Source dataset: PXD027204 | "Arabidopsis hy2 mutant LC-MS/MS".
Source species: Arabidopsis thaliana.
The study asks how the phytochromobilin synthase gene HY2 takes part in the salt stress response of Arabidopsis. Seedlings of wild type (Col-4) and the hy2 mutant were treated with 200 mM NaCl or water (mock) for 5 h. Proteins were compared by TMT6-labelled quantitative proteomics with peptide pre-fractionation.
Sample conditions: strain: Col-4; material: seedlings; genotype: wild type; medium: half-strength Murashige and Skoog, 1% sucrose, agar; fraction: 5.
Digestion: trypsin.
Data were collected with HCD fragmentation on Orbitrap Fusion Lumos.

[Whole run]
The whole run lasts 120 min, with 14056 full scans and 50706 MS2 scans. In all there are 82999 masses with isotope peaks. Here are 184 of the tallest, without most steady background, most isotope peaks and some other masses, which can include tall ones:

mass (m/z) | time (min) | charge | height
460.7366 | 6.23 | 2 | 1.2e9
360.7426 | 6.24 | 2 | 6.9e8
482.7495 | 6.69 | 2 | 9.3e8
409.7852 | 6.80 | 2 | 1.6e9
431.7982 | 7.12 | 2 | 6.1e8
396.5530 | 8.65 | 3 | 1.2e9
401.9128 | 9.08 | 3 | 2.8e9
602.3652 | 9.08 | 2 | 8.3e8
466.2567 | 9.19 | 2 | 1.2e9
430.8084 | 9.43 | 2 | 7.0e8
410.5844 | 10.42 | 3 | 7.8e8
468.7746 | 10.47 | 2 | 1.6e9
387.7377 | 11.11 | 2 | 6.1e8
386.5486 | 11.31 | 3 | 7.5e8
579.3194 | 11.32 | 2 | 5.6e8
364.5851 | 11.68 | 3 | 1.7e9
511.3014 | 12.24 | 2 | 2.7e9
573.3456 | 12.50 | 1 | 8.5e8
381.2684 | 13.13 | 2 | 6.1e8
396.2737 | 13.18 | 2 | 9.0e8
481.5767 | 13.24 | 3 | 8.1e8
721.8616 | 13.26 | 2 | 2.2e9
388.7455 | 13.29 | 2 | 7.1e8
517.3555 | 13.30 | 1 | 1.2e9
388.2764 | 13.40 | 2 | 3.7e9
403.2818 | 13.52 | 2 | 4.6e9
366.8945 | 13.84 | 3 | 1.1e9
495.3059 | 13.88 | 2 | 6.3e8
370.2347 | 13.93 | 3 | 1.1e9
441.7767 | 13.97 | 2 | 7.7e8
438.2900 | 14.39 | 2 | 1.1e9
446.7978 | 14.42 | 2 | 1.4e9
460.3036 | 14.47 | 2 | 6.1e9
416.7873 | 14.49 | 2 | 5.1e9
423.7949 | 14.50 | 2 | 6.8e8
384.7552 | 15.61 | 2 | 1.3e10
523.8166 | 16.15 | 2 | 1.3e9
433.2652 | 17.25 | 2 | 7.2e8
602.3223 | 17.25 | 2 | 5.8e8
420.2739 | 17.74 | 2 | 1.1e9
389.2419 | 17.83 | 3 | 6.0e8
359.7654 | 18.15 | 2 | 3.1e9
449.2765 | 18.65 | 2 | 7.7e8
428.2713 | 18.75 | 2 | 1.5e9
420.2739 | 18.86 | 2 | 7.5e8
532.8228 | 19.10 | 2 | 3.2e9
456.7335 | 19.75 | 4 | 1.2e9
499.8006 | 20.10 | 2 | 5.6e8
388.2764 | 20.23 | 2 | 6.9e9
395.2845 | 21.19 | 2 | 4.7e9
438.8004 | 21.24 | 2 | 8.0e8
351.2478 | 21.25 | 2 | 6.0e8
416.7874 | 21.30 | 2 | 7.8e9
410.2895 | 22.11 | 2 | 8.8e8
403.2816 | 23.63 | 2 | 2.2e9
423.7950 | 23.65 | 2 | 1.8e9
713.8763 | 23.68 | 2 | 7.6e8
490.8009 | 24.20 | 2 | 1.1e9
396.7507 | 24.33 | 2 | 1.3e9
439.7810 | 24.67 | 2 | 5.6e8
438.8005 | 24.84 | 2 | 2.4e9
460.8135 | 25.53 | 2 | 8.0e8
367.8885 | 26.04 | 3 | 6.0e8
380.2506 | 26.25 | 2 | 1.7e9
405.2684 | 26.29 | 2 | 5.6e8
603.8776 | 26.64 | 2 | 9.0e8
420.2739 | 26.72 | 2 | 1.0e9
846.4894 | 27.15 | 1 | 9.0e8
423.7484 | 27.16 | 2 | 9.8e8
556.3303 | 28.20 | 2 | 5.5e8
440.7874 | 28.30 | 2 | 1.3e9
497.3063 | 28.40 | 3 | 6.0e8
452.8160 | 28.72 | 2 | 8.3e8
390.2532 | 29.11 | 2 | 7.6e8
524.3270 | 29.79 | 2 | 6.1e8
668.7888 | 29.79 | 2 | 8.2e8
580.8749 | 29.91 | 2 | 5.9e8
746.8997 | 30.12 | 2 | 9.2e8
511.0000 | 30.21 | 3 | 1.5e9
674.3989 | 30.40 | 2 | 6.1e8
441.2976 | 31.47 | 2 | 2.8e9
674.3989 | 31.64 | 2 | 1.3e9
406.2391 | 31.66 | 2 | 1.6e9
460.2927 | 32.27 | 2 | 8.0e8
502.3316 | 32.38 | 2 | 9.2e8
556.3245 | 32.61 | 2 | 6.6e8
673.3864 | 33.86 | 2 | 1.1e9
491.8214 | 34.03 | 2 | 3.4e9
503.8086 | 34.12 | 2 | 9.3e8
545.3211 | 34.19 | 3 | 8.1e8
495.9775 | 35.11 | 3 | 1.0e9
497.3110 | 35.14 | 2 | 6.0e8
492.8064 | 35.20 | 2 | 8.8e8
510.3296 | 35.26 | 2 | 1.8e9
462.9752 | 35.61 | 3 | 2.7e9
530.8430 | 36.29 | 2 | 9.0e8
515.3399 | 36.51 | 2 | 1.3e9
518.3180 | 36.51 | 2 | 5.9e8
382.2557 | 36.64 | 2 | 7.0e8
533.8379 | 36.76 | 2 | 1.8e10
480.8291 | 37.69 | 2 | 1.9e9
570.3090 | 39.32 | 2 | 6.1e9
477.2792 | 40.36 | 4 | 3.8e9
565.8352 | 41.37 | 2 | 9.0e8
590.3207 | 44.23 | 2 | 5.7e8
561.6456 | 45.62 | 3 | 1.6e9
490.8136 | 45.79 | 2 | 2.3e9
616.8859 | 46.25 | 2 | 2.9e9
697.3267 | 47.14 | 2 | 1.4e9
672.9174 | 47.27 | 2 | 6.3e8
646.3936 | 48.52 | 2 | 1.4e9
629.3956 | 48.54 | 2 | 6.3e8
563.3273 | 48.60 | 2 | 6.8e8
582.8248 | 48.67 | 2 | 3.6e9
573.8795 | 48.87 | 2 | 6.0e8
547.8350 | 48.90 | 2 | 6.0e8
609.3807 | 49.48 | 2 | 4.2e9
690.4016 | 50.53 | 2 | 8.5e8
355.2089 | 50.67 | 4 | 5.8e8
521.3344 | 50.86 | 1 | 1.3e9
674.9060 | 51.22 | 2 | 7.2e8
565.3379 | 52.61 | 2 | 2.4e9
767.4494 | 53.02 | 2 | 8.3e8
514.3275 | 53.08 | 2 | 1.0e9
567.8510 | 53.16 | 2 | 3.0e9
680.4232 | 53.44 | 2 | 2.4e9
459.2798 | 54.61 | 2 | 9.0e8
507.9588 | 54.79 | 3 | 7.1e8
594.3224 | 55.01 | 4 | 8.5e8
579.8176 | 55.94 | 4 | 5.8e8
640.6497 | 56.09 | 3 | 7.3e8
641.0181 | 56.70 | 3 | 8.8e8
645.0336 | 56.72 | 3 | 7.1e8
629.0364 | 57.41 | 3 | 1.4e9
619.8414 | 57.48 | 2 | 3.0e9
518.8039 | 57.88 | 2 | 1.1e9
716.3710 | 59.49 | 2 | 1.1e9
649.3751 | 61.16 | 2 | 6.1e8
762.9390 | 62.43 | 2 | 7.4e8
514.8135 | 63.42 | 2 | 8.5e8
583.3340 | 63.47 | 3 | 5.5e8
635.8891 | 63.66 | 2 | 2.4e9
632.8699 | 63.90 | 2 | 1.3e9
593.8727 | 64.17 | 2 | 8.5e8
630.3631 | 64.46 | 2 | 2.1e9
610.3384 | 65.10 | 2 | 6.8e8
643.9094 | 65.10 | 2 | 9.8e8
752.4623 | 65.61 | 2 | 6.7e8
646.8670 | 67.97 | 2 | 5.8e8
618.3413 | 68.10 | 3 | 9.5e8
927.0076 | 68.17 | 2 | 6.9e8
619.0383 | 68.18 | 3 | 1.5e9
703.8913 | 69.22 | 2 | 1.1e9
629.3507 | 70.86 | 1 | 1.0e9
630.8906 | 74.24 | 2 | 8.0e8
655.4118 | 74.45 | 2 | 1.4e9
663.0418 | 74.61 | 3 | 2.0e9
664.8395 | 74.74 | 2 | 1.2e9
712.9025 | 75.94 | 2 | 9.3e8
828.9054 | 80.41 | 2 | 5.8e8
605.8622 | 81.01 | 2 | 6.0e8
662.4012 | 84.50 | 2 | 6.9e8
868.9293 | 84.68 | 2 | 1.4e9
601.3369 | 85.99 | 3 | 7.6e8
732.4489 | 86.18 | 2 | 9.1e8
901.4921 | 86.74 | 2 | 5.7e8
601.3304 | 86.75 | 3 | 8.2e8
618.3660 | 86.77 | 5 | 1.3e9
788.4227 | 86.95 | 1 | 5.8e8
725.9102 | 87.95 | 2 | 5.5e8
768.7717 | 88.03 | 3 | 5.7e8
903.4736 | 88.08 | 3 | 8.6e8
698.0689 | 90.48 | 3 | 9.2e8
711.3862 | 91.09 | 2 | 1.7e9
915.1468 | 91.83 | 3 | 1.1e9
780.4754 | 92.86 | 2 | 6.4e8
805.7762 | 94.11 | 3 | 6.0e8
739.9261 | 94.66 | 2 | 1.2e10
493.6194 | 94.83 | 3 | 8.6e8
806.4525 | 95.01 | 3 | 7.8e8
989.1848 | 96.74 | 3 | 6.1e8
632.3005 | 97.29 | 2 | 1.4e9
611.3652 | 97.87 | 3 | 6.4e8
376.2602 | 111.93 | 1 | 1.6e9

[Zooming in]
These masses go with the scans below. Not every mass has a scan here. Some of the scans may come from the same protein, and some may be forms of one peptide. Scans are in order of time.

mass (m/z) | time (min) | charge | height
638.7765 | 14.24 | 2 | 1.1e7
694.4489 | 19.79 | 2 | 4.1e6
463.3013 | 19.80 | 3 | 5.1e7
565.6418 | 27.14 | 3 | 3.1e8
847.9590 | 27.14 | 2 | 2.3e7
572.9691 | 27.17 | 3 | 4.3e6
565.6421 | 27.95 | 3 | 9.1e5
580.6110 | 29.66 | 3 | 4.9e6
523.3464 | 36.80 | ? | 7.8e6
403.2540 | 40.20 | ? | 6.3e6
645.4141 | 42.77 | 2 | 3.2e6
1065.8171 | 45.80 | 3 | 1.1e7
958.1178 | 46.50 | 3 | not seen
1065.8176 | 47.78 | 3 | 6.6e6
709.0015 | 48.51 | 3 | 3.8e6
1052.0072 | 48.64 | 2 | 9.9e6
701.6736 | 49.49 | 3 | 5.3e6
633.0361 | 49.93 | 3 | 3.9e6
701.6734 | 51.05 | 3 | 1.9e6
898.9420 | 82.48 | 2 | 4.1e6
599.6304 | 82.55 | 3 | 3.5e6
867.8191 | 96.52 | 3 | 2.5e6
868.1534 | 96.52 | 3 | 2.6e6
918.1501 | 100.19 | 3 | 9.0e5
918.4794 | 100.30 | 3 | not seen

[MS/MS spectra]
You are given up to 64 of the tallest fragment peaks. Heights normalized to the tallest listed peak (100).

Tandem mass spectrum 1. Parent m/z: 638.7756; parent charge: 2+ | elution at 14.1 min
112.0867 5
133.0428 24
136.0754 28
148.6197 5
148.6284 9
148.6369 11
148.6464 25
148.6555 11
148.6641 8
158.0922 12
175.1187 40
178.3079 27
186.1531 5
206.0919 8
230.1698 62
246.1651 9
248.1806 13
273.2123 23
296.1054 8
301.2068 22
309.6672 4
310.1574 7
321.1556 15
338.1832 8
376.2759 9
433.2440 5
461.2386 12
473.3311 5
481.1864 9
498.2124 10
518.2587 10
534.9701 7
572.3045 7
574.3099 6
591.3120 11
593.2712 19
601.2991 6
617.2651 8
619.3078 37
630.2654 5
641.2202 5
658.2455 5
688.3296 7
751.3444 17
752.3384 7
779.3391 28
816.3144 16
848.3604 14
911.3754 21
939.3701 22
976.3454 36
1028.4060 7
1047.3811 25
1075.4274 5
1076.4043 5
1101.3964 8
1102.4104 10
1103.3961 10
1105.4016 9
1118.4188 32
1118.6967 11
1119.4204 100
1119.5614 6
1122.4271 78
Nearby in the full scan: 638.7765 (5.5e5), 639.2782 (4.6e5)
Peptide candidates:
* [+229.1629]-AC[+57.0215]GTC[+57.0215]C[+57.0215]YR (99%)
Explained peaks: [(112.0867, "imm R-NH3"), (133.0428, "imm C(cam)"), (136.0754, "imm Y"), (158.0922, "y_1-NH3"), (175.1187, "y_1"), (230.1698, "intact tag"), (273.2123, "a_1"), (301.2068, "b_1"), (321.1556, "y_2-NH3"), (338.1832, "y_2"), (433.2440, "a_2"), (461.2386, "b_2"), (481.1864, "y_3-NH3"), (498.2124, "y_3"), (518.2587, "b_3"), (591.3120, "a_4"), (601.2991, "b_4-H2O"), (619.3078, "b_4"), (630.2654, "precursor-NH3 2+"), (641.2202, "y_4-NH3"), (658.2455, "y_4"), (751.3444, "a_5"), (779.3391, "b_5"), (816.3144, "y_6"), (911.3754, "a_6"), (939.3701, "b_6"), (976.3454, "y_7")]

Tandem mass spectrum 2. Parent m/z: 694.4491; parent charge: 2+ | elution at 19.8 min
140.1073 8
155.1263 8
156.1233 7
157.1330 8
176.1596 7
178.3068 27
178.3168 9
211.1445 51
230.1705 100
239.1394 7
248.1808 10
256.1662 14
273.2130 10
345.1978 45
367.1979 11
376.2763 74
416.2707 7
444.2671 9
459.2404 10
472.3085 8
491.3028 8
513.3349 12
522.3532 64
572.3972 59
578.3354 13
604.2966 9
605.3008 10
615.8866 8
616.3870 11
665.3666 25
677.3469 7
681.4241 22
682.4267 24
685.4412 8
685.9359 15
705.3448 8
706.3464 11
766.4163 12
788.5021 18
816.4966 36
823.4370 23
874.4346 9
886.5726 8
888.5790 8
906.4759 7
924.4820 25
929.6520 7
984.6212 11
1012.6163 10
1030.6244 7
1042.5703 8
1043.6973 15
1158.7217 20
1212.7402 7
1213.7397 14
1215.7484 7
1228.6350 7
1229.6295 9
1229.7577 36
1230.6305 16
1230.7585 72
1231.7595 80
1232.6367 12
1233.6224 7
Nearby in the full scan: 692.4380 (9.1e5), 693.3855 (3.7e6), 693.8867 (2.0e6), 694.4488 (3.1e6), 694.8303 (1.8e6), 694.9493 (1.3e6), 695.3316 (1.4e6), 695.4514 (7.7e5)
Peptide candidates: no reliable match

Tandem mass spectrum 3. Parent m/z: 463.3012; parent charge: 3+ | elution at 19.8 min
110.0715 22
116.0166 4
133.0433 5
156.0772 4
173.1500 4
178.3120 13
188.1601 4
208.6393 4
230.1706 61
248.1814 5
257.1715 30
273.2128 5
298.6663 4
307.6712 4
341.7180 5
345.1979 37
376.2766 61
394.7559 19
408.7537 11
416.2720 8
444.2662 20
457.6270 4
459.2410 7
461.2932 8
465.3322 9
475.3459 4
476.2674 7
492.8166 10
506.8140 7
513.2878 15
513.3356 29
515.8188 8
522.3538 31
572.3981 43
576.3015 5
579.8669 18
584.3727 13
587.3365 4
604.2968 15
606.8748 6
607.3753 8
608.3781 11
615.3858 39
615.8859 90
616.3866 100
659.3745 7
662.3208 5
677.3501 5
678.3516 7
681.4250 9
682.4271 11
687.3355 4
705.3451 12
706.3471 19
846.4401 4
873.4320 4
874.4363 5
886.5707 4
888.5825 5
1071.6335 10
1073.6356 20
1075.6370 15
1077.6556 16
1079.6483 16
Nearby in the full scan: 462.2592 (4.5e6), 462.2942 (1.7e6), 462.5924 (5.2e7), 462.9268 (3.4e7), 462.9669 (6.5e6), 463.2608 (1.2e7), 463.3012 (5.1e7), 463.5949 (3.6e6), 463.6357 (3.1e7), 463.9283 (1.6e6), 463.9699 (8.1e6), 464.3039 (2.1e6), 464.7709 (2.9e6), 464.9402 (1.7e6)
Peptide candidates:
* [+42.0106]-M[+15.9949]RLK[+229.1629]PVK[+229.1629] (50%)
Explained peaks: [(230.1706, "intact tag"), (376.2766, "y_1"), (408.7537, "b_4 2+"), (457.6270, "precursor-NH3 3+"), (459.2410, "b_3"), (465.3322, "y_4 2+"), (475.3459, "y_2"), (506.8140, "b_6 2+"), (572.3981, "y_3")]
Probable second peptide in the scan: [+229.1629]-DVC[+57.0215]TPAHK[+229.1629] (3+), giving b_2 444.2662, y_2 513.3356, y_3 584.3727, b_3 604.2968, y_4 681.4250, b_4 705.3451, b_6 873.4320

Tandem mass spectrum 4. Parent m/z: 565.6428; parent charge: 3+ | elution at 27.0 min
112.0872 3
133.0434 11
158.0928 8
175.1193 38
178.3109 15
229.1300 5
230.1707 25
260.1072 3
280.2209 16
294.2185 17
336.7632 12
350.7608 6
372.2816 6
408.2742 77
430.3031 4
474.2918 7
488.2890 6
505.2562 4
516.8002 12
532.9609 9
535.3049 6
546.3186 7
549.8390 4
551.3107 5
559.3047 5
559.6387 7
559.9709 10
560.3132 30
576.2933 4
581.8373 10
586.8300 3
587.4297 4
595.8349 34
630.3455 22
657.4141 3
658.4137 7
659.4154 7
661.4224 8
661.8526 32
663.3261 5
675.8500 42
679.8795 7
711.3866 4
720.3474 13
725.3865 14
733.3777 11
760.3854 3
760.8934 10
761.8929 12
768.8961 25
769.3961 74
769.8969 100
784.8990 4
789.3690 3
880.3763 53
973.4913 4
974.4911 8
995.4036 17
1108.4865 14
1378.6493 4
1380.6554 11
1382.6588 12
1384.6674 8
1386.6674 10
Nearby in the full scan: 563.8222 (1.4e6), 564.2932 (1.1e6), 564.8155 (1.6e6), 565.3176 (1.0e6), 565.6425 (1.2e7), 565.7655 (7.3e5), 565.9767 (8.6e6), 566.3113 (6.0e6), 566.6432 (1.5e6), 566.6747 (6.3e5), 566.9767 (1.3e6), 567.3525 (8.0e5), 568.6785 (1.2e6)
Peptide candidates:
* [+229.1629]-K[+229.1629]IDC[+57.0215]GSAC[+57.0215]VAR (99%)
Explained peaks: [(112.0872, "imm R-NH3"), (133.0434, "imm C(cam)"), (158.0928, "y_1-NH3"), (175.1193, "y_1"), (229.1300, "y_2-NH3"), (230.1707, "intact tag"), (260.1072, "int(C[+57.0215]V)"), (294.2185, "b_1 2+"), (350.7608, "b_2 2+"), (408.2742, "b_3 2+"), (488.2890, "b_4 2+"), (505.2562, "y_4"), (516.8002, "b_5 2+"), (551.3107, "b_6-H2O 2+"), (559.6387, "precursor-H2O 3+"), (559.9709, "precursor-NH3 3+"), (560.3132, "b_6 2+"), (576.2933, "y_5"), (586.8300, "b_7-H2O 2+"), (587.4297, "b_1"), (595.8349, "b_7 2+"), (663.3261, "y_6"), (675.8500, "b_8 2+"), (720.3474, "y_7"), (725.3865, "b_9 2+"), (880.3763, "y_8"), (995.4036, "y_9"), (1108.4865, "y_10")]

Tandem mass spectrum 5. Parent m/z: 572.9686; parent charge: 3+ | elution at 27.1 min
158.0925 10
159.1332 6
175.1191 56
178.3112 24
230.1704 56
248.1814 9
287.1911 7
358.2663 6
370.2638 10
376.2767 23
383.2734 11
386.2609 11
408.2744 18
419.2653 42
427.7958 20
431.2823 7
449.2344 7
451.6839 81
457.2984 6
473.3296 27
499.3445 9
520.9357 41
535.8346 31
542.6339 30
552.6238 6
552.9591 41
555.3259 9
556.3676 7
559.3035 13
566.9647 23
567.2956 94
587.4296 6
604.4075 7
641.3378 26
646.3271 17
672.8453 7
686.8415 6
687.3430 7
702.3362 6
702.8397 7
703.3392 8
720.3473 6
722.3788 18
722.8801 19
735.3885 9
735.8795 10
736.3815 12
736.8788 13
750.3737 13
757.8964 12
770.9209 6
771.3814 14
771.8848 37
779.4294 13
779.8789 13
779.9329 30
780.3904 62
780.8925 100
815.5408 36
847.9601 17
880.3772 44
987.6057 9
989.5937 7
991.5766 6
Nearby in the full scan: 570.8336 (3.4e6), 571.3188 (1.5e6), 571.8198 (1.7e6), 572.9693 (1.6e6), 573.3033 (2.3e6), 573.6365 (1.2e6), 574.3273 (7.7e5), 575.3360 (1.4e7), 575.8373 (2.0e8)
Relative to scan 4, the neutral mass is about 21.98 Da heavier. Recurring here: scan 4's b_1, y_1, y_7 and y_8. Moved by the same mass, divided by the ion's charge: that scan's b_3 2+ to 419.2653, b_8 2+ to 686.8415, b_9 2+ to 736.3815.
Peptide candidates:
* [+229.1629]-K[+229.1629]IDC[+57.0215]GSAC[+57.0215]VAR + a sodium ion in place of a proton (+21.982 Da) (site open) (90%)
Explained peaks: [(158.0925, "y_1-NH3"), (175.1191, "y_1"), (230.1704, "intact tag"), (419.2653, "b_3 2+"), (566.9647, "precursor-H2O 3+"), (567.2956, "precursor-NH3 3+"), (587.4296, "b_1"), (686.8415, "b_8 2+"), (687.3430, "b_8 2+ iso1"), (702.3362, "y_7-H2O"), (720.3473, "y_7"), (736.3815, "b_9 2+"), (736.8788, "b_9 2+ iso1"), (880.3772, "y_8")]

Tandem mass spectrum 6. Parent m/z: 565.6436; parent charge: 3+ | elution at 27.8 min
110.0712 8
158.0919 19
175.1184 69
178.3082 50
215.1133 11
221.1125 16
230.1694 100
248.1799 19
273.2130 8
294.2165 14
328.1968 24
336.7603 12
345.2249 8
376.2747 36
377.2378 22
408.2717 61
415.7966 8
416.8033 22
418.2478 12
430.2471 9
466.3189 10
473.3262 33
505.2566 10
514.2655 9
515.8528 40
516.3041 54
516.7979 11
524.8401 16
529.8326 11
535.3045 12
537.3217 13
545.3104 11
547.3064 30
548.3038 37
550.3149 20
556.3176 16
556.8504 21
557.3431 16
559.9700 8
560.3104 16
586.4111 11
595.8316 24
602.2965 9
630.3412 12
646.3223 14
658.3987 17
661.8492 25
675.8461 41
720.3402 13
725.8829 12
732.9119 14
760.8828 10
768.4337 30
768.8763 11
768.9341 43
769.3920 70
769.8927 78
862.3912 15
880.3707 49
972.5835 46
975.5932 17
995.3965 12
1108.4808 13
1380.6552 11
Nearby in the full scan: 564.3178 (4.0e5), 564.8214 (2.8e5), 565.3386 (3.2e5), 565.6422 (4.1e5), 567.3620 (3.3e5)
The same precursor as scan 4. The peaks in common include scan 4's b_7 2+, b_8 2+, y_1, y_4, y_7, y_8, y_9 and y_10.
Peptide candidates:
* [+229.1629]-K[+229.1629]IDC[+57.0215]GSAC[+57.0215]VAR (99%)
Explained peaks: [(158.0919, "y_1-NH3"), (175.1184, "y_1"), (230.1694, "intact tag"), (294.2165, "b_1 2+"), (328.1968, "y_3-NH3"), (345.2249, "y_3"), (408.2717, "b_3 2+"), (505.2566, "y_4"), (516.7979, "b_5 2+"), (559.9700, "precursor-NH3 3+"), (560.3104, "b_6 2+"), (595.8316, "b_7 2+"), (675.8461, "b_8 2+"), (720.3402, "y_7"), (880.3707, "y_8"), (995.3965, "y_9"), (1108.4808, "y_10")]

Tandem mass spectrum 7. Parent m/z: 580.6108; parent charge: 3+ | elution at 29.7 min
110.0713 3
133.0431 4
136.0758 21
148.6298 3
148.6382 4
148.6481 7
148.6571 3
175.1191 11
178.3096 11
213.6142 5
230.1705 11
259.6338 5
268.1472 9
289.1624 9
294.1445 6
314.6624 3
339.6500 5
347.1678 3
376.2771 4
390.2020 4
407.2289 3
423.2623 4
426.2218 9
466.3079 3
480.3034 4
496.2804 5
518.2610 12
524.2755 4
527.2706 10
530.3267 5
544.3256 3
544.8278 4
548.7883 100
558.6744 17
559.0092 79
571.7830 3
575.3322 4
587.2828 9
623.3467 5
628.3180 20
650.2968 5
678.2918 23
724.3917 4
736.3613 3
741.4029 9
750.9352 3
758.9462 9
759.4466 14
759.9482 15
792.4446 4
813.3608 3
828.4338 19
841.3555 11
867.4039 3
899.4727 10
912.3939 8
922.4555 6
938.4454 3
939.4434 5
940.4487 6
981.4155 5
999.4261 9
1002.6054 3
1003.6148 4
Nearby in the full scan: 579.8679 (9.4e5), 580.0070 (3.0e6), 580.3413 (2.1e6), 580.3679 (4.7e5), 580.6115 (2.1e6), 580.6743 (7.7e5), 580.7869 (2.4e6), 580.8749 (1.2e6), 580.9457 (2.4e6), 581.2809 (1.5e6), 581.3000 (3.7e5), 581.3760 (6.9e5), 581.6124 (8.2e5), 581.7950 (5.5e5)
Peptide candidates:
* [+229.1629]-C[+57.0215]QC[+57.0215]YASLTTHGGR (99%)
Explained peaks: [(110.0713, "imm H"), (133.0431, "imm C(cam)"), (136.0758, "imm Y"), (175.1191, "y_1"), (213.6142, "y_4 2+"), (230.1705, "intact tag"), (289.1624, "y_3"), (314.6624, "y_6 2+"), (390.2020, "b_1"), (426.2218, "y_4"), (518.2610, "b_2"), (527.2706, "y_5"), (628.3180, "y_6"), (650.2968, "a_3"), (678.2918, "b_3"), (741.4029, "y_7"), (813.3608, "a_4"), (828.4338, "y_8"), (841.3555, "b_4"), (899.4727, "y_9"), (912.3939, "b_5"), (981.4155, "b_6-H2O"), (999.4261, "b_6")]

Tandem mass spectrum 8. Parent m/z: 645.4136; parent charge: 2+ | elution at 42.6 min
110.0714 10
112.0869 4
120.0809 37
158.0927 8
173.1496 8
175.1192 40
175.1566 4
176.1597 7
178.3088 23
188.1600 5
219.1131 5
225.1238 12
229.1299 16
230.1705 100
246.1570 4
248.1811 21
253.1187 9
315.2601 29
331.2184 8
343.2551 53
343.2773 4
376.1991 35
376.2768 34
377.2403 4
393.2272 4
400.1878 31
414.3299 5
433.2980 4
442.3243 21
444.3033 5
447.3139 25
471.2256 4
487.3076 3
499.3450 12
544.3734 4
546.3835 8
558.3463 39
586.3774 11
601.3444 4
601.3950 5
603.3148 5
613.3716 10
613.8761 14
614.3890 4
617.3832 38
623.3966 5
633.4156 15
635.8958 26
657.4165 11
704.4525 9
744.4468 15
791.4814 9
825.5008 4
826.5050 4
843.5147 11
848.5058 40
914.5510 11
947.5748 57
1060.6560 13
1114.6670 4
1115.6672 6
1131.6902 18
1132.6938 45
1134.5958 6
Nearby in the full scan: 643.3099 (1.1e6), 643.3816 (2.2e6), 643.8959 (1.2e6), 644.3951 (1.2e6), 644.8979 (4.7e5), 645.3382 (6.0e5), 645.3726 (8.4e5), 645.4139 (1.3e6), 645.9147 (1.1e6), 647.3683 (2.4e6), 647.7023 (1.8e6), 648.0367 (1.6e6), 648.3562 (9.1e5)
Peptide candidates:
* [+229.1629]-IVGSASVAK[+229.1629] (99%)
Explained peaks: [(230.1705, "intact tag"), (315.2601, "a_1"), (343.2551, "b_1"), (376.2768, "y_1"), (414.3299, "a_2"), (442.3243, "b_2"), (447.3139, "y_2"), (499.3450, "b_3"), (546.3835, "y_3"), (586.3774, "b_4"), (633.4156, "y_4"), (657.4165, "b_5"), (704.4525, "y_5"), (744.4468, "b_6"), (791.4814, "y_6"), (825.5008, "b_7-H2O"), (826.5050, "b_7-H2O iso1"), (843.5147, "b_7"), (848.5058, "y_7"), (914.5510, "b_8"), (947.5748, "y_8")]

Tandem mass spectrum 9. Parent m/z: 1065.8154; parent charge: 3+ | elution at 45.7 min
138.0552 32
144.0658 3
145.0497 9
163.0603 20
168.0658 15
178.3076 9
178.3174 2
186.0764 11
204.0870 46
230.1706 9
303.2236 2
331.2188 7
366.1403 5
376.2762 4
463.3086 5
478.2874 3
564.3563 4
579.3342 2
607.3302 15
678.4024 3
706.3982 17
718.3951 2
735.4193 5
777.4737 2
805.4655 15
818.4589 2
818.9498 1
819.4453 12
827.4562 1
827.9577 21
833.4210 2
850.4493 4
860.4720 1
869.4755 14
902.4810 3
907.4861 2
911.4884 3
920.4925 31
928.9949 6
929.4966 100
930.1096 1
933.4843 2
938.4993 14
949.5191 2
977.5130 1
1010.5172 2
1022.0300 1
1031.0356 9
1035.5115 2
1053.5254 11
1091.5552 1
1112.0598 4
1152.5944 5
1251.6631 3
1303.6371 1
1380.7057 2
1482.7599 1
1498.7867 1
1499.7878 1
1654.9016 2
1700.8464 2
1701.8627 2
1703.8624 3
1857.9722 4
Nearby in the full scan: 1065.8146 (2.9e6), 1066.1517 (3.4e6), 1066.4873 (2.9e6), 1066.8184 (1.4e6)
Peptide candidates: unassigned

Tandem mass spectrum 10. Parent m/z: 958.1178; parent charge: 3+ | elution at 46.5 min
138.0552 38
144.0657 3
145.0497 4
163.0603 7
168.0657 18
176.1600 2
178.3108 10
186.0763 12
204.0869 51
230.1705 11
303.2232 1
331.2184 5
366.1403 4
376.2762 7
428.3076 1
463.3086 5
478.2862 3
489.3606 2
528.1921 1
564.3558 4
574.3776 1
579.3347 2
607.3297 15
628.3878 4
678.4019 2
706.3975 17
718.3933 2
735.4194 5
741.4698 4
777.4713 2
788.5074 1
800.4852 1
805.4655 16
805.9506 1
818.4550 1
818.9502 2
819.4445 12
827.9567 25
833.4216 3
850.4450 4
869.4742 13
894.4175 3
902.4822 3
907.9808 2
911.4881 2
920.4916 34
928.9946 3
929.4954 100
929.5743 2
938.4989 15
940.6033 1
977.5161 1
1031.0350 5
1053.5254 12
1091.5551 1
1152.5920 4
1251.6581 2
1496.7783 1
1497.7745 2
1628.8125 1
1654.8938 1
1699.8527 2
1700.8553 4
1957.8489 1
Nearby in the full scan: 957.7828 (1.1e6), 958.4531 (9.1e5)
Peptide candidates: unidentified

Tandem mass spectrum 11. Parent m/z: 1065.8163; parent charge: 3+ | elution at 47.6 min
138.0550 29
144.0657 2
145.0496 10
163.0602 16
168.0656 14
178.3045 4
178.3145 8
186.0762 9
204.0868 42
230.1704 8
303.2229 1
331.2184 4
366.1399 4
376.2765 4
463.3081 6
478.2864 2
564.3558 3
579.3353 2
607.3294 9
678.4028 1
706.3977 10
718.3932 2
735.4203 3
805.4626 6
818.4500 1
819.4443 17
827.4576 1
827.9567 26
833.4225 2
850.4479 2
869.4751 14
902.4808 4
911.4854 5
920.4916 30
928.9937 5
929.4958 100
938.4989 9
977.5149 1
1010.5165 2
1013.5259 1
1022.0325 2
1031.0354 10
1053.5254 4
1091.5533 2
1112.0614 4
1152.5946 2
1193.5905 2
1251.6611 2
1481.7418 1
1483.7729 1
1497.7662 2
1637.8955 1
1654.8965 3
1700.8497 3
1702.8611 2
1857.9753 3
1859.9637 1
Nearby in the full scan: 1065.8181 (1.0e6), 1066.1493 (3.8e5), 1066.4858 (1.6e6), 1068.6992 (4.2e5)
Peptide candidates: unknown

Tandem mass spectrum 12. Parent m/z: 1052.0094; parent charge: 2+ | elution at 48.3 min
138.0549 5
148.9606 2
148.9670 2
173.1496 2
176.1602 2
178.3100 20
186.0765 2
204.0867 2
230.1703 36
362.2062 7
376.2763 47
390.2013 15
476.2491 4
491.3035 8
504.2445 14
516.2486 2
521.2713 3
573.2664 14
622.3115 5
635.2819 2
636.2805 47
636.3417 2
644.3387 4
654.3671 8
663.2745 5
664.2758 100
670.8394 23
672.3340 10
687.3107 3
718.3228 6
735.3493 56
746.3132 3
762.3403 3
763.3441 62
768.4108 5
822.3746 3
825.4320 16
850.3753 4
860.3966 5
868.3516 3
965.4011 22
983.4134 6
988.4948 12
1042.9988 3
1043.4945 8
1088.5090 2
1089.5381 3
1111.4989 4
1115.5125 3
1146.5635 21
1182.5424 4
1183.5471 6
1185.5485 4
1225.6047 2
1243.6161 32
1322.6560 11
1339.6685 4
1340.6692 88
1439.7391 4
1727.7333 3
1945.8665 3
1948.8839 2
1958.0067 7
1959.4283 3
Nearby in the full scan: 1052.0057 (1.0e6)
Peptide candidates:
* [+229.1629]-C[+57.0215]NC[+57.0215]VPPGTYGNYDK[+229.1629] (99%)
Explained peaks: [(230.1703, "intact tag"), (362.2062, "a_1"), (376.2763, "y_1"), (390.2013, "b_1"), (476.2491, "a_2"), (491.3035, "y_2"), (504.2445, "b_2"), (516.2486, "int(PPGTY)"), (573.2664, "int(PPGTYG)"), (622.3115, "y_9 2+"), (636.2805, "a_3"), (654.3671, "y_3"), (664.2758, "b_3"), (670.8394, "y_10 2+"), (735.3493, "a_4"), (746.3132, "b_4-NH3"), (763.3441, "b_4"), (768.4108, "y_4"), (825.4320, "y_5"), (860.3966, "b_5"), (988.4948, "y_6"), (1042.9988, "precursor-H2O 2+"), (1043.4945, "precursor-NH3 2+"), (1089.5381, "y_7"), (1115.5125, "b_8"), (1146.5635, "y_8"), (1225.6047, "y_9-H2O"), (1243.6161, "y_9"), (1322.6560, "y_10-H2O"), (1340.6692, "y_10"), (1439.7391, "y_11"), (1727.7333, "b_13")]

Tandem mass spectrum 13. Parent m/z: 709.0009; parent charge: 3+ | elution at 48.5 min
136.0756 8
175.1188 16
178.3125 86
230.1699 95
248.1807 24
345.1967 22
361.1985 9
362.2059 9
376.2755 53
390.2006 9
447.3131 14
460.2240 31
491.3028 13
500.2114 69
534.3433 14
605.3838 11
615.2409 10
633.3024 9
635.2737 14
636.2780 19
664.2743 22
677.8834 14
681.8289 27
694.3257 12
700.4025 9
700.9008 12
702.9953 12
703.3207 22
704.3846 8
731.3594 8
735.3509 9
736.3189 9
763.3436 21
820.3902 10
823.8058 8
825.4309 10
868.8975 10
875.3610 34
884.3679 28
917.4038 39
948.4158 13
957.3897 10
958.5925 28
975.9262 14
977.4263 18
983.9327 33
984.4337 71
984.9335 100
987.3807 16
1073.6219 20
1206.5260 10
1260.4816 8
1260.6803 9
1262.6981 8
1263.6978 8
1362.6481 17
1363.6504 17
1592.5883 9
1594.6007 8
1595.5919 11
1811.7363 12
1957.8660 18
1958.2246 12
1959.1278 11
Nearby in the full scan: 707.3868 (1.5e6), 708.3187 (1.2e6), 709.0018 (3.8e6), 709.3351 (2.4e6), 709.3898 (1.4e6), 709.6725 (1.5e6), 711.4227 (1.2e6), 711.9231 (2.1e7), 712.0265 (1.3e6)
Peptide candidates: no peptide assigned

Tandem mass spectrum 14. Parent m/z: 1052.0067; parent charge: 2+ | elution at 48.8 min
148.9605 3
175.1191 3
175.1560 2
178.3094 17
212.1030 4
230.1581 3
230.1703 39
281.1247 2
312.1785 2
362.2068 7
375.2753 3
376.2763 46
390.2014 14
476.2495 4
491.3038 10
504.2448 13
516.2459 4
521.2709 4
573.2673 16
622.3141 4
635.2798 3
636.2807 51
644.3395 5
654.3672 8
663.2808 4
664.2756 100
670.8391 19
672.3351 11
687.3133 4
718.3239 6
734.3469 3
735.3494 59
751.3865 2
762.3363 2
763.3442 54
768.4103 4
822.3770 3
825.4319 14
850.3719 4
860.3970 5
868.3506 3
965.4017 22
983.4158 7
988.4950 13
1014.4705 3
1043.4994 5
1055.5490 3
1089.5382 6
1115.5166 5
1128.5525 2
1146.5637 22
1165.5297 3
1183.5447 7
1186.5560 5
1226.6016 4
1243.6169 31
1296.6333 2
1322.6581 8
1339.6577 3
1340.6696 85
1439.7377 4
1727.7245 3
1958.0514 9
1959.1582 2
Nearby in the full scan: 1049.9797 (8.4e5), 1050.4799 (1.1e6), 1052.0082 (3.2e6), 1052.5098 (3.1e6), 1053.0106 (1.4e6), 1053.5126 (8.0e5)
Same precursor as scan 12. Recurring here: scan 12's y_6, y_7, y_8, y_9, y_9 2+, y_10, y_10 2+ and y_11.
Peptide candidates:
* [+229.1629]-C[+57.0215]NC[+57.0215]VPPGTYGNYDK[+229.1629] (99%)
Explained peaks: [(230.1703, "intact tag"), (362.2068, "a_1"), (376.2763, "y_1"), (390.2014, "b_1"), (476.2495, "a_2"), (491.3038, "y_2"), (504.2448, "b_2"), (516.2459, "int(PPGTY)"), (573.2673, "int(PPGTYG)"), (622.3141, "y_9 2+"), (636.2807, "a_3"), (654.3672, "y_3"), (664.2756, "b_3"), (670.8391, "y_10 2+"), (735.3494, "a_4"), (751.3865, "y_4-NH3"), (763.3442, "b_4"), (768.4103, "y_4"), (825.4319, "y_5"), (860.3970, "b_5"), (988.4950, "y_6"), (1014.4705, "b_7"), (1043.4994, "precursor-NH3 2+"), (1089.5382, "y_7"), (1115.5166, "b_8"), (1128.5525, "y_8-H2O"), (1146.5637, "y_8"), (1226.6016, "y_9-NH3"), (1243.6169, "y_9"), (1322.6581, "y_10-H2O"), (1340.6696, "y_10"), (1439.7377, "y_11"), (1727.7245, "b_13")]

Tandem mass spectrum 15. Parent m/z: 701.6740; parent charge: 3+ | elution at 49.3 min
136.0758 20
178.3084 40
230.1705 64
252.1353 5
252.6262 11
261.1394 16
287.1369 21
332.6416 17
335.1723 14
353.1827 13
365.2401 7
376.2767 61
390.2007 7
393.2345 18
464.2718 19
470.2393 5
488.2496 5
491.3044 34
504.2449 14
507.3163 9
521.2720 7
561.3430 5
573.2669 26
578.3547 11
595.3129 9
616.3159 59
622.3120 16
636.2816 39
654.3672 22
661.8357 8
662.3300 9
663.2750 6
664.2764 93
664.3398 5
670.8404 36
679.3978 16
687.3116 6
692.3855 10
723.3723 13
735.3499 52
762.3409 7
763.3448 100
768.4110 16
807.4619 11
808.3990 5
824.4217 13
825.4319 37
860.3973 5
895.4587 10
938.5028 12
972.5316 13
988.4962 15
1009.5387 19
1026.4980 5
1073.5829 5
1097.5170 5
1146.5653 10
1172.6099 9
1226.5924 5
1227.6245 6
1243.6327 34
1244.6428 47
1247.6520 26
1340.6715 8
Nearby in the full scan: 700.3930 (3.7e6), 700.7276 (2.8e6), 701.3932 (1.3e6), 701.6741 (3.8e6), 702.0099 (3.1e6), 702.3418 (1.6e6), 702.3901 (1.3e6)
The same neutral mass as scan 14, at another charge. Shared peaks include scan 14's y_3, y_4, y_5, y_6, y_8, y_9 2+, y_10 and y_10 2+.
Peptide candidates:
* [+229.1629]-C[+57.0215]NC[+57.0215]VPPGTYGNYDK[+229.1629] (99%)
Explained peaks: [(136.0758, "imm Y"), (230.1705, "intact tag"), (252.1353, "int(PPG)"), (353.1827, "int(PPGT)"), (376.2767, "y_1"), (390.2007, "b_1"), (491.3044, "y_2"), (504.2449, "b_2"), (573.2669, "int(PPGTYG)"), (622.3120, "y_9 2+"), (636.2816, "a_3"), (654.3672, "y_3"), (661.8357, "y_10-H2O 2+"), (662.3300, "y_10-NH3 2+"), (664.2764, "b_3"), (670.8404, "y_10 2+"), (735.3499, "a_4"), (763.3448, "b_4"), (768.4110, "y_4"), (808.3990, "y_5-NH3"), (825.4319, "y_5"), (860.3973, "b_5"), (988.4962, "y_6"), (1097.5170, "b_8-H2O"), (1146.5653, "y_8"), (1226.5924, "y_9-NH3"), (1340.6715, "y_10")]

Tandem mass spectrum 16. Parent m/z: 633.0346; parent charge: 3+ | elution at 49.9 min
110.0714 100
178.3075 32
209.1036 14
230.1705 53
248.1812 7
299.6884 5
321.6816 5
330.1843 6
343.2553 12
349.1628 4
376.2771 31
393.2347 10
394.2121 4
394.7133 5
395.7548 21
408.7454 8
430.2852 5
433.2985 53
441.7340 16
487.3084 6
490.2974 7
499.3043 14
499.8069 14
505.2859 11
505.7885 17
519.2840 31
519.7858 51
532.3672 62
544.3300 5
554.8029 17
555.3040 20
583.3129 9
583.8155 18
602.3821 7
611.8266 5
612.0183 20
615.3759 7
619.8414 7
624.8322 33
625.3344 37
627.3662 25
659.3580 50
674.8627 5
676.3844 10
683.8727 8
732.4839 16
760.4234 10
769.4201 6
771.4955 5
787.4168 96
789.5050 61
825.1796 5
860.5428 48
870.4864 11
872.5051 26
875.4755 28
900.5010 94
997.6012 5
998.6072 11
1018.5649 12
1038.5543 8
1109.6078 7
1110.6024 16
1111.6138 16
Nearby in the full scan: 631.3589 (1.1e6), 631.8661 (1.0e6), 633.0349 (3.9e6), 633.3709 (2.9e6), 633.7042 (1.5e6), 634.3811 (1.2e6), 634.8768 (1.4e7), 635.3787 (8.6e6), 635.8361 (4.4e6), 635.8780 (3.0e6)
Peptide candidates:
* [+229.1629]-LSGGDQIHAGTVVGK[+229.1629] (75%)
Explained peaks: [(110.0714, "imm H"), (209.1036, "int(HA)"), (230.1705, "intact tag"), (343.2553, "b_1"), (376.2771, "y_1"), (430.2852, "b_2"), (433.2985, "y_2"), (487.3084, "b_3"), (490.2974, "y_8-H2O 2+"), (499.3043, "y_8 2+"), (499.8069, "y_8 2+ iso1"), (519.2840, "b_8 2+"), (532.3672, "y_3"), (544.3300, "b_4"), (554.8029, "b_9 2+"), (555.3040, "b_9 2+ iso1"), (583.3129, "b_10 2+"), (624.8322, "b_11-H2O 2+"), (625.3344, "b_11-H2O 2+ iso1"), (627.3662, "precursor-NH3 3+"), (659.3580, "b_5"), (674.8627, "b_12-NH3 2+"), (732.4839, "y_5"), (769.4201, "y_14-NH3 2+"), (771.4955, "y_6-H2O"), (787.4168, "b_6"), (789.5050, "y_6"), (860.5428, "y_7"), (872.5051, "a_7"), (900.5010, "b_7"), (997.6012, "y_8")]

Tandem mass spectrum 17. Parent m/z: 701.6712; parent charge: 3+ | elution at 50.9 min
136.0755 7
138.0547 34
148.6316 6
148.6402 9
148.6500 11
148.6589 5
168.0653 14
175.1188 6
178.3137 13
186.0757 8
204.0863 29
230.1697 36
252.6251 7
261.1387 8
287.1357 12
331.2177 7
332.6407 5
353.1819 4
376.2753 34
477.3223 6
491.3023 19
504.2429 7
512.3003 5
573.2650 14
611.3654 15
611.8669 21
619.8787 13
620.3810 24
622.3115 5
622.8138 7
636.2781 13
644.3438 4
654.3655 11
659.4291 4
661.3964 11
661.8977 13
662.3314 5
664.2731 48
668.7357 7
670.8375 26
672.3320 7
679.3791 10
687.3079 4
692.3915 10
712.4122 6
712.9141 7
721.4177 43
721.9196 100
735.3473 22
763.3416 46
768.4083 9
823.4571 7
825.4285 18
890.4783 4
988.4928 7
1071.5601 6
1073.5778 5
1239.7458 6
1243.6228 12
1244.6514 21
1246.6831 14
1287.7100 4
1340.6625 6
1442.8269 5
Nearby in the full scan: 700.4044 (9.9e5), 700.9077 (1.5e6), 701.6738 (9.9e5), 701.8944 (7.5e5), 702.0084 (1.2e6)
The same neutral mass as scan 14, in a different charge state, but 2 min later. Shared peaks include scan 14's y_3, y_4, y_5, y_6, y_9, y_9 2+, y_10 and y_10 2+.
Peptide candidates:
* [+229.1629]-C[+57.0215]NC[+57.0215]VPPGTYGNYDK[+229.1629] (99%)
Explained peaks: [(136.0755, "imm Y"), (230.1697, "intact tag"), (353.1819, "int(PPGT)"), (376.2753, "y_1"), (491.3023, "y_2"), (504.2429, "b_2"), (573.2650, "int(PPGTYG)"), (622.3115, "y_9 2+"), (622.8138, "y_9 2+ iso1"), (636.2781, "a_3"), (654.3655, "y_3"), (664.2731, "b_3"), (670.8375, "y_10 2+"), (735.3473, "a_4"), (763.3416, "b_4"), (768.4083, "y_4"), (825.4285, "y_5"), (988.4928, "y_6"), (1243.6228, "y_9"), (1340.6625, "y_10")]

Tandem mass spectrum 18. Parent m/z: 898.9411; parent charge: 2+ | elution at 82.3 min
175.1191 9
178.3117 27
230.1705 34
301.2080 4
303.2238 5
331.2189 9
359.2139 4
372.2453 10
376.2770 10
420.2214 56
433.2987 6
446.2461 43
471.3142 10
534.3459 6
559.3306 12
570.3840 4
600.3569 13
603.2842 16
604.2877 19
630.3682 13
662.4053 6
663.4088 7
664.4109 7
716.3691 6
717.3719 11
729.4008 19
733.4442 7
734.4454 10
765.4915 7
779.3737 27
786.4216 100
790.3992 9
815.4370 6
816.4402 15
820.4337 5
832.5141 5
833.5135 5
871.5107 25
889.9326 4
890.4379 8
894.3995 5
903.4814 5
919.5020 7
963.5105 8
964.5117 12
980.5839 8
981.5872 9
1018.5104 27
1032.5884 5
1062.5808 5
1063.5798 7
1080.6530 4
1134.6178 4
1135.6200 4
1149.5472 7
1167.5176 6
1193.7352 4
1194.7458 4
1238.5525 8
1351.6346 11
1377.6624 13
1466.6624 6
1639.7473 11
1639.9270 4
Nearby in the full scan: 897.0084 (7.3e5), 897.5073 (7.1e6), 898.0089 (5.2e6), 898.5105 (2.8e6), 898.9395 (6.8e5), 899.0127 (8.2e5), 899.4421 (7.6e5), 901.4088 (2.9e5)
Peptide candidates:
* [+229.1629]-TDIAC[+57.0215]LDMLDTGSR (99%)
Explained peaks: [(175.1191, "y_1"), (230.1705, "intact tag"), (303.2238, "a_1"), (331.2189, "b_1"), (420.2214, "y_4"), (446.2461, "b_2"), (559.3306, "b_3"), (630.3682, "b_4"), (779.3737, "y_7"), (790.3992, "b_5"), (889.9326, "precursor-H2O 2+"), (890.4379, "precursor-H2O 2+ iso1"), (894.3995, "y_8"), (903.4814, "b_6"), (1018.5104, "b_7"), (1149.5472, "b_8"), (1167.5176, "y_10"), (1238.5525, "y_11"), (1351.6346, "y_12"), (1377.6624, "b_10"), (1466.6624, "y_13")]
Probable second peptide in the scan: [+229.1629]-EEDLVFVAGATGK[+229.1629] (2+), giving y_1 376.2770, y_2 433.2987, y_3 534.3459, b_3 603.2842, y_5 662.4053, b_4 716.3691, y_6 733.4442, b_5 815.4370, y_7 832.5141

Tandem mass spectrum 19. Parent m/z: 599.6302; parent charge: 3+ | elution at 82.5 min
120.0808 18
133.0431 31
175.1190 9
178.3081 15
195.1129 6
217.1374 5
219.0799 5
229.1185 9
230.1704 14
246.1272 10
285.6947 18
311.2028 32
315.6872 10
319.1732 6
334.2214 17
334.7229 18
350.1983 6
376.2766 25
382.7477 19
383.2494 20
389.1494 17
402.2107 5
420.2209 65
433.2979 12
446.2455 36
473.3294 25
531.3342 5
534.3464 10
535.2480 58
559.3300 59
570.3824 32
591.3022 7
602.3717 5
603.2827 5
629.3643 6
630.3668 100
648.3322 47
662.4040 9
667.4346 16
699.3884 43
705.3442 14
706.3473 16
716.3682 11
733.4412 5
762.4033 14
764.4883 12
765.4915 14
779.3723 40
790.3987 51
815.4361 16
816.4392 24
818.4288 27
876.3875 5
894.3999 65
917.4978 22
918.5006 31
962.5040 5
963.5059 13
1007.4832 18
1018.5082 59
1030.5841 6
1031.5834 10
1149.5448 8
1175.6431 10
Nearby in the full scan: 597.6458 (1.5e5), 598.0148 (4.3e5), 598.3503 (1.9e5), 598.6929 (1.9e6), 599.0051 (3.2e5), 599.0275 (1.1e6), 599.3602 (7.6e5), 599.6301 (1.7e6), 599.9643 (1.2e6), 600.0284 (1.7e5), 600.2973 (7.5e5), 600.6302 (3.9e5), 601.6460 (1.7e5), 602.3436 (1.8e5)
The same neutral mass as scan 18, in a different charge state and at about the same time. Recurring here: that scan's b_4, b_5, b_7, b_8, y_1, y_4, y_7 and y_8.
Peptide candidates:
* [+229.1629]-TDIAC[+57.0215]LDMLDTGSR (99%)
Explained peaks: [(133.0431, "imm C(cam)"), (175.1190, "y_1"), (229.1185, "int(DI)"), (230.1704, "intact tag"), (319.1732, "y_3"), (389.1494, "int(C[+57.0215]LD)"), (402.2107, "y_4-H2O"), (420.2209, "y_4"), (446.2455, "b_2"), (531.3342, "a_3"), (535.2480, "y_5"), (559.3300, "b_3"), (602.3717, "a_4"), (630.3668, "b_4"), (648.3322, "y_6"), (762.4033, "a_5"), (779.3723, "y_7"), (790.3987, "b_5"), (876.3875, "y_8-H2O"), (894.3999, "y_8"), (1007.4832, "y_9"), (1018.5082, "b_7"), (1149.5448, "b_8")]
Probable second peptide in the scan: [+229.1629]-EEDLVFVAGATGK[+229.1629] (3+), giving y_1 376.2766, y_2 433.2979, y_3 534.3464, b_3 603.2827, y_5 662.4040, b_4 716.3682, y_6 733.4412, b_5 815.4361, b_6 962.5040

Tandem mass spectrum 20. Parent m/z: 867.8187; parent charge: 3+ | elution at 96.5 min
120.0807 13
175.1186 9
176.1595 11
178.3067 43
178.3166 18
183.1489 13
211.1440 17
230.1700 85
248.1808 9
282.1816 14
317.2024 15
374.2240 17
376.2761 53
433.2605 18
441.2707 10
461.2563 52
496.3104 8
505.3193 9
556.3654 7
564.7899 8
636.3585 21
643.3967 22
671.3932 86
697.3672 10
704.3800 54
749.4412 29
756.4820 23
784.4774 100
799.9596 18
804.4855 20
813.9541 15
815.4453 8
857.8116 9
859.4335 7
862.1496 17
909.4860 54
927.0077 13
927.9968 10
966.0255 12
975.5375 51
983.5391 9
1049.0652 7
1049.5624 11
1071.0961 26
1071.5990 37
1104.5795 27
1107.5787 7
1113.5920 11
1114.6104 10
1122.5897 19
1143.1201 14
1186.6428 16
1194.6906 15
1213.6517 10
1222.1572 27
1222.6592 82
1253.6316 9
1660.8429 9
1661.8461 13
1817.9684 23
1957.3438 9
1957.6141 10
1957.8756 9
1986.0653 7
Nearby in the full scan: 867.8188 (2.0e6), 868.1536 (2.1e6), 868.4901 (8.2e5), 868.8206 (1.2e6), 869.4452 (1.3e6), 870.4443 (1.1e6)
Peptide candidates:
* [+229.1629]-SGSPLIPLAEFREPEIMEK[+229.1629] (99%)
Explained peaks: [(120.0807, "imm F"), (183.1489, "int(PL-CO)"), (211.1440, "int(PL)"), (230.1700, "intact tag"), (282.1816, "int(PLA)"), (317.2024, "b_1"), (374.2240, "b_2"), (376.2761, "y_1"), (433.2605, "a_3"), (461.2563, "b_3"), (505.3193, "y_2"), (636.3585, "y_3"), (643.3967, "a_5"), (671.3932, "b_5"), (704.3800, "y_9 2+"), (749.4412, "y_4"), (756.4820, "a_6"), (784.4774, "b_6"), (813.9541, "b_13 2+"), (862.1496, "precursor-NH3 3+"), (909.4860, "y_13 2+"), (927.0077, "b_15 2+"), (966.0255, "y_14 2+"), (975.5375, "y_6"), (983.5391, "b_16 2+"), (1049.0652, "b_17 2+"), (1049.5624, "b_17 2+ iso1"), (1071.0961, "y_16 2+"), (1071.5990, "y_16 2+ iso1"), (1104.5795, "y_7"), (1113.5920, "b_18 2+"), (1114.6104, "y_17 2+"), (1143.1201, "y_18 2+"), (1194.6906, "b_10"), (1817.9684, "y_13")]

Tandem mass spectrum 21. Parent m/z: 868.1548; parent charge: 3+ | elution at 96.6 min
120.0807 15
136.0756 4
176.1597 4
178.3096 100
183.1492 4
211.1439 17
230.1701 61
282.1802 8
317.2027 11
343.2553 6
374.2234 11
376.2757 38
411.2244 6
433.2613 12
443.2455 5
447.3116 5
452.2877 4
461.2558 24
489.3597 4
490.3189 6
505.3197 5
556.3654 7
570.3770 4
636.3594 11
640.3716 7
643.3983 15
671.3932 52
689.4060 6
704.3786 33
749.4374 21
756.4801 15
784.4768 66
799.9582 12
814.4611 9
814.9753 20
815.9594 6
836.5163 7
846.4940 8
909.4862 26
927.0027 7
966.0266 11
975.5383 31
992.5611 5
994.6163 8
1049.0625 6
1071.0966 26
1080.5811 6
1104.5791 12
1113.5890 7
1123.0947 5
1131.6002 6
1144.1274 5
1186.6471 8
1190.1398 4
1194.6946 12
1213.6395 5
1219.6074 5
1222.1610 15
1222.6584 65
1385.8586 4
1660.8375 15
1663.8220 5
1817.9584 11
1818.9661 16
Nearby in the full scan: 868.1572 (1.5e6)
Peptide candidates:
* [+229.1629]-SGSPLIPLAEFREPEIMEK[+229.1629] via the M+1 peak (99%)
Explained peaks: [(120.0807, "imm F"), (183.1492, "int(PL-CO)"), (211.1439, "int(PL)"), (230.1701, "intact tag"), (282.1802, "int(PLA)"), (317.2027, "b_1"), (374.2234, "b_2"), (376.2757, "y_1"), (411.2244, "int(PLAE)"), (433.2613, "a_3"), (443.2455, "b_3-H2O"), (461.2558, "b_3"), (505.3197, "y_2"), (636.3594, "y_3"), (643.3983, "a_5"), (671.3932, "b_5"), (704.3786, "y_9 2+"), (749.4374, "y_4"), (756.4801, "a_6"), (784.4768, "b_6"), (909.4862, "y_13 2+"), (927.0027, "b_15 2+"), (966.0266, "y_14 2+"), (975.5383, "y_6"), (994.6163, "b_8"), (1049.0625, "b_17 2+"), (1071.0966, "y_16 2+"), (1104.5791, "y_7"), (1113.5890, "b_18 2+"), (1194.6946, "b_10"), (1817.9584, "y_13"), (1818.9661, "y_13 iso1")]

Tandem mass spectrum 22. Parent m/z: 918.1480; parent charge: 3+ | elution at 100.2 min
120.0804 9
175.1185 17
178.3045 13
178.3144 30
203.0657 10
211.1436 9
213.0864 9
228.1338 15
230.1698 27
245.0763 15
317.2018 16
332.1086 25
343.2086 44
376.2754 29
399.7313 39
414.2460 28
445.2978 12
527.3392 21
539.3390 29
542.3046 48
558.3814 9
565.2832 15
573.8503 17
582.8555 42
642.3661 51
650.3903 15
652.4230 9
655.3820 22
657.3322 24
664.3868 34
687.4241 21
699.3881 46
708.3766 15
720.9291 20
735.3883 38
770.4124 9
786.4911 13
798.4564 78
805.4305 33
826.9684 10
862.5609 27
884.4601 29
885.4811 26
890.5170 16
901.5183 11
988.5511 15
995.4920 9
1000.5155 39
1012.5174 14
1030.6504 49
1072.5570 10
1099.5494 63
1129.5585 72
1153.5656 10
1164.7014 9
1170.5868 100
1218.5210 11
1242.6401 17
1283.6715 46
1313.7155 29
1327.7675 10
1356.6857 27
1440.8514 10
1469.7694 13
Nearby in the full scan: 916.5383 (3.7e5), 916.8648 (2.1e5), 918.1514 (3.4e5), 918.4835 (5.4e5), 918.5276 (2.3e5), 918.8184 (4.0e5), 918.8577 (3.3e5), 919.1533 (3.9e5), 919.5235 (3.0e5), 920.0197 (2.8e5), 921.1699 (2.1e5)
Peptide candidates:
* [+229.1629]-SPIDGVSDELNLIASQNLDQAPAR (99%)
Explained peaks: [(175.1185, "y_1"), (203.0657, "int(SD)"), (211.1436, "int(PI)"), (228.1338, "int(LN)"), (230.1698, "intact tag"), (245.0763, "int(DE)"), (317.2018, "b_1"), (332.1086, "int(SDE)"), (343.2086, "y_3"), (414.2460, "y_4"), (527.3392, "b_3"), (542.3046, "y_5"), (642.3661, "b_4"), (657.3322, "y_6"), (699.3881, "b_5"), (770.4124, "y_7"), (798.4564, "b_6"), (884.4601, "y_8"), (885.4811, "b_7"), (995.4920, "y_9-NH3"), (1000.5155, "b_8"), (1012.5174, "y_9"), (1099.5494, "y_10"), (1129.5585, "b_9"), (1153.5656, "y_11-NH3"), (1170.5868, "y_11"), (1242.6401, "b_10"), (1283.6715, "y_12"), (1356.6857, "b_11"), (1469.7694, "b_12")]

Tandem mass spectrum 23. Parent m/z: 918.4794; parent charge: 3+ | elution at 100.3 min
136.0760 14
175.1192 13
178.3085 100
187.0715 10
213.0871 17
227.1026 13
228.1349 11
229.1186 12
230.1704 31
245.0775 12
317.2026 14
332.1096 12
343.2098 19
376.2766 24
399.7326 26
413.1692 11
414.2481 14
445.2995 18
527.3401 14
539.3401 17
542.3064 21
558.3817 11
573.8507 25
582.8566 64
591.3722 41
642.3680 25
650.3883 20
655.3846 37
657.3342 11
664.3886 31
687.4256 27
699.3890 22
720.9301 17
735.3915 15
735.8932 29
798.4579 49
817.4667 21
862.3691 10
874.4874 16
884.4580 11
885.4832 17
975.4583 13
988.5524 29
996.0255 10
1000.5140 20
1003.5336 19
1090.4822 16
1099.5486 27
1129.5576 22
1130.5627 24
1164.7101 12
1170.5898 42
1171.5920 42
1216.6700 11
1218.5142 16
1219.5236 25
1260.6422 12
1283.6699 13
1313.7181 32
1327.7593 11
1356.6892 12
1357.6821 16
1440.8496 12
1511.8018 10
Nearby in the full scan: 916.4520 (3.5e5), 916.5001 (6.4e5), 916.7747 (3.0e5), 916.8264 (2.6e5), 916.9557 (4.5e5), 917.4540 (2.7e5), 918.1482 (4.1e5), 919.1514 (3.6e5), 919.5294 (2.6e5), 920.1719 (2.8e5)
Against scan 22, this peptide measures about 0.99 Da heavier. The peaks in common include scan 22's y_1, y_3, y_5, y_6, y_8, y_10, y_11 and y_12. Moved by the same mass: scan 22's b_11 to 1357.6821.
Peptide candidates:
* [+229.1629]-SPIDGVSDELN[+0.9840]LIASQNLDQAPAR (70%)
* [+229.1629]-SPIDGVSDELNLIASQNLDQAPAR via the M+1 peak (15%)
Deamidation and a 13C precursor both add about 1 Da.
Explained peaks (top candidate): [(175.1192, "y_1"), (230.1704, "intact tag"), (317.2026, "b_1"), (332.1096, "int(SDE)"), (343.2098, "y_3"), (527.3401, "b_3"), (542.3064, "y_5"), (642.3680, "b_4"), (657.3342, "y_6"), (699.3890, "b_5"), (798.4579, "b_6"), (884.4580, "y_8"), (885.4832, "b_7"), (1000.5140, "b_8"), (1099.5486, "y_10"), (1129.5576, "b_9"), (1130.5627, "b_9 iso1"), (1170.5898, "y_11"), (1171.5920, "y_11 iso1"), (1283.6699, "y_12"), (1357.6821, "b_11"), (1511.8018, "y_14")]

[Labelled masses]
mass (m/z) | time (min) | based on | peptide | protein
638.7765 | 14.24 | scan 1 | [+229.1629]-AC[+57.0215]GTC[+57.0215]C[+57.0215]YR | GASA1
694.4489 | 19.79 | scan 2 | unlabelled | -
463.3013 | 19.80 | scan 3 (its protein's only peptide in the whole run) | [+42.0106]-M[+15.9949]RLK[+229.1629]PVK[+229.1629] (only a guess) | Uncharacterized protein (A0A5S9U6H8), if the peptide is right (rests on one peptide)
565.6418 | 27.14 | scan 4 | [+229.1629]-K[+229.1629]IDC[+57.0215]GSAC[+57.0215]VAR | GASA1
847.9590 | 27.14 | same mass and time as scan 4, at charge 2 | [+229.1629]-K[+229.1629]IDC[+57.0215]GSAC[+57.0215]VAR | GASA1
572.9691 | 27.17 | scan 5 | [+229.1629]-K[+229.1629]IDC[+57.0215]GSAC[+57.0215]VAR, carrying a sodium ion in place of a proton (+21.982 Da) at an undetermined site | GASA1
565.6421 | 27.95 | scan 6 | [+229.1629]-K[+229.1629]IDC[+57.0215]GSAC[+57.0215]VAR | GASA1
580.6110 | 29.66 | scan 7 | [+229.1629]-C[+57.0215]QC[+57.0215]YASLTTHGGR | GASA1
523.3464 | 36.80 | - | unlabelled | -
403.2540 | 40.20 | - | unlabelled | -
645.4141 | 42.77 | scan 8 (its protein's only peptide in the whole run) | [+229.1629]-IVGSASVAK[+229.1629] | SBT2.1 (rests on one peptide)
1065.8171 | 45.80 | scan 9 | unlabelled | -
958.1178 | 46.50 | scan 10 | unlabelled | -
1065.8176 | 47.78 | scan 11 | unlabelled | -
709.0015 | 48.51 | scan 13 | unlabelled | -
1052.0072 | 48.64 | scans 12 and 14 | [+229.1629]-C[+57.0215]NC[+57.0215]VPPGTYGNYDK[+229.1629] | GASA1
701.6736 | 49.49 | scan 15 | [+229.1629]-C[+57.0215]NC[+57.0215]VPPGTYGNYDK[+229.1629] | GASA1
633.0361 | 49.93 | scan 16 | [+229.1629]-LSGGDQIHAGTVVGK[+229.1629] (uncertain) | -
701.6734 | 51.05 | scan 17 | [+229.1629]-C[+57.0215]NC[+57.0215]VPPGTYGNYDK[+229.1629] | GASA1
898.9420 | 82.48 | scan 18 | [+229.1629]-TDIAC[+57.0215]LDMLDTGSR | hypothetical protein (A0A384LEC5)
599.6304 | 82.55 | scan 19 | [+229.1629]-TDIAC[+57.0215]LDMLDTGSR | hypothetical protein (A0A384LEC5)
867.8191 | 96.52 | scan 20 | [+229.1629]-SGSPLIPLAEFREPEIMEK[+229.1629] | hypothetical protein (A0A384LEC5)
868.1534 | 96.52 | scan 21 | [+229.1629]-SGSPLIPLAEFREPEIMEK[+229.1629] via the M+1 peak | hypothetical protein (A0A384LEC5)
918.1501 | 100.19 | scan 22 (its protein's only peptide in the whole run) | [+229.1629]-SPIDGVSDELNLIASQNLDQAPAR | MAGL5 (rests on one peptide)
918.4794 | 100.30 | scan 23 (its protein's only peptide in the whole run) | [+229.1629]-SPIDGVSDELN[+0.9840]LIASQNLDQAPAR (uncertain) | MAGL5 (rests on one peptide)

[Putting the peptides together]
- Scans 1, 4, 5, 6, 7, 12, 14, 15 and 17: 4 peptides of Gibberellin-regulated protein 1 (GASA1, P46689). These scans cover residues 37-47 and 60-94 of its 98 residues.
- Scans 18, 19, 20 and 21: 2 peptides of hypothetical protein (AXX17_At3g48390, A0A384LEC5). These scans cover residues 56-74 and 79-92 of its 160 residues.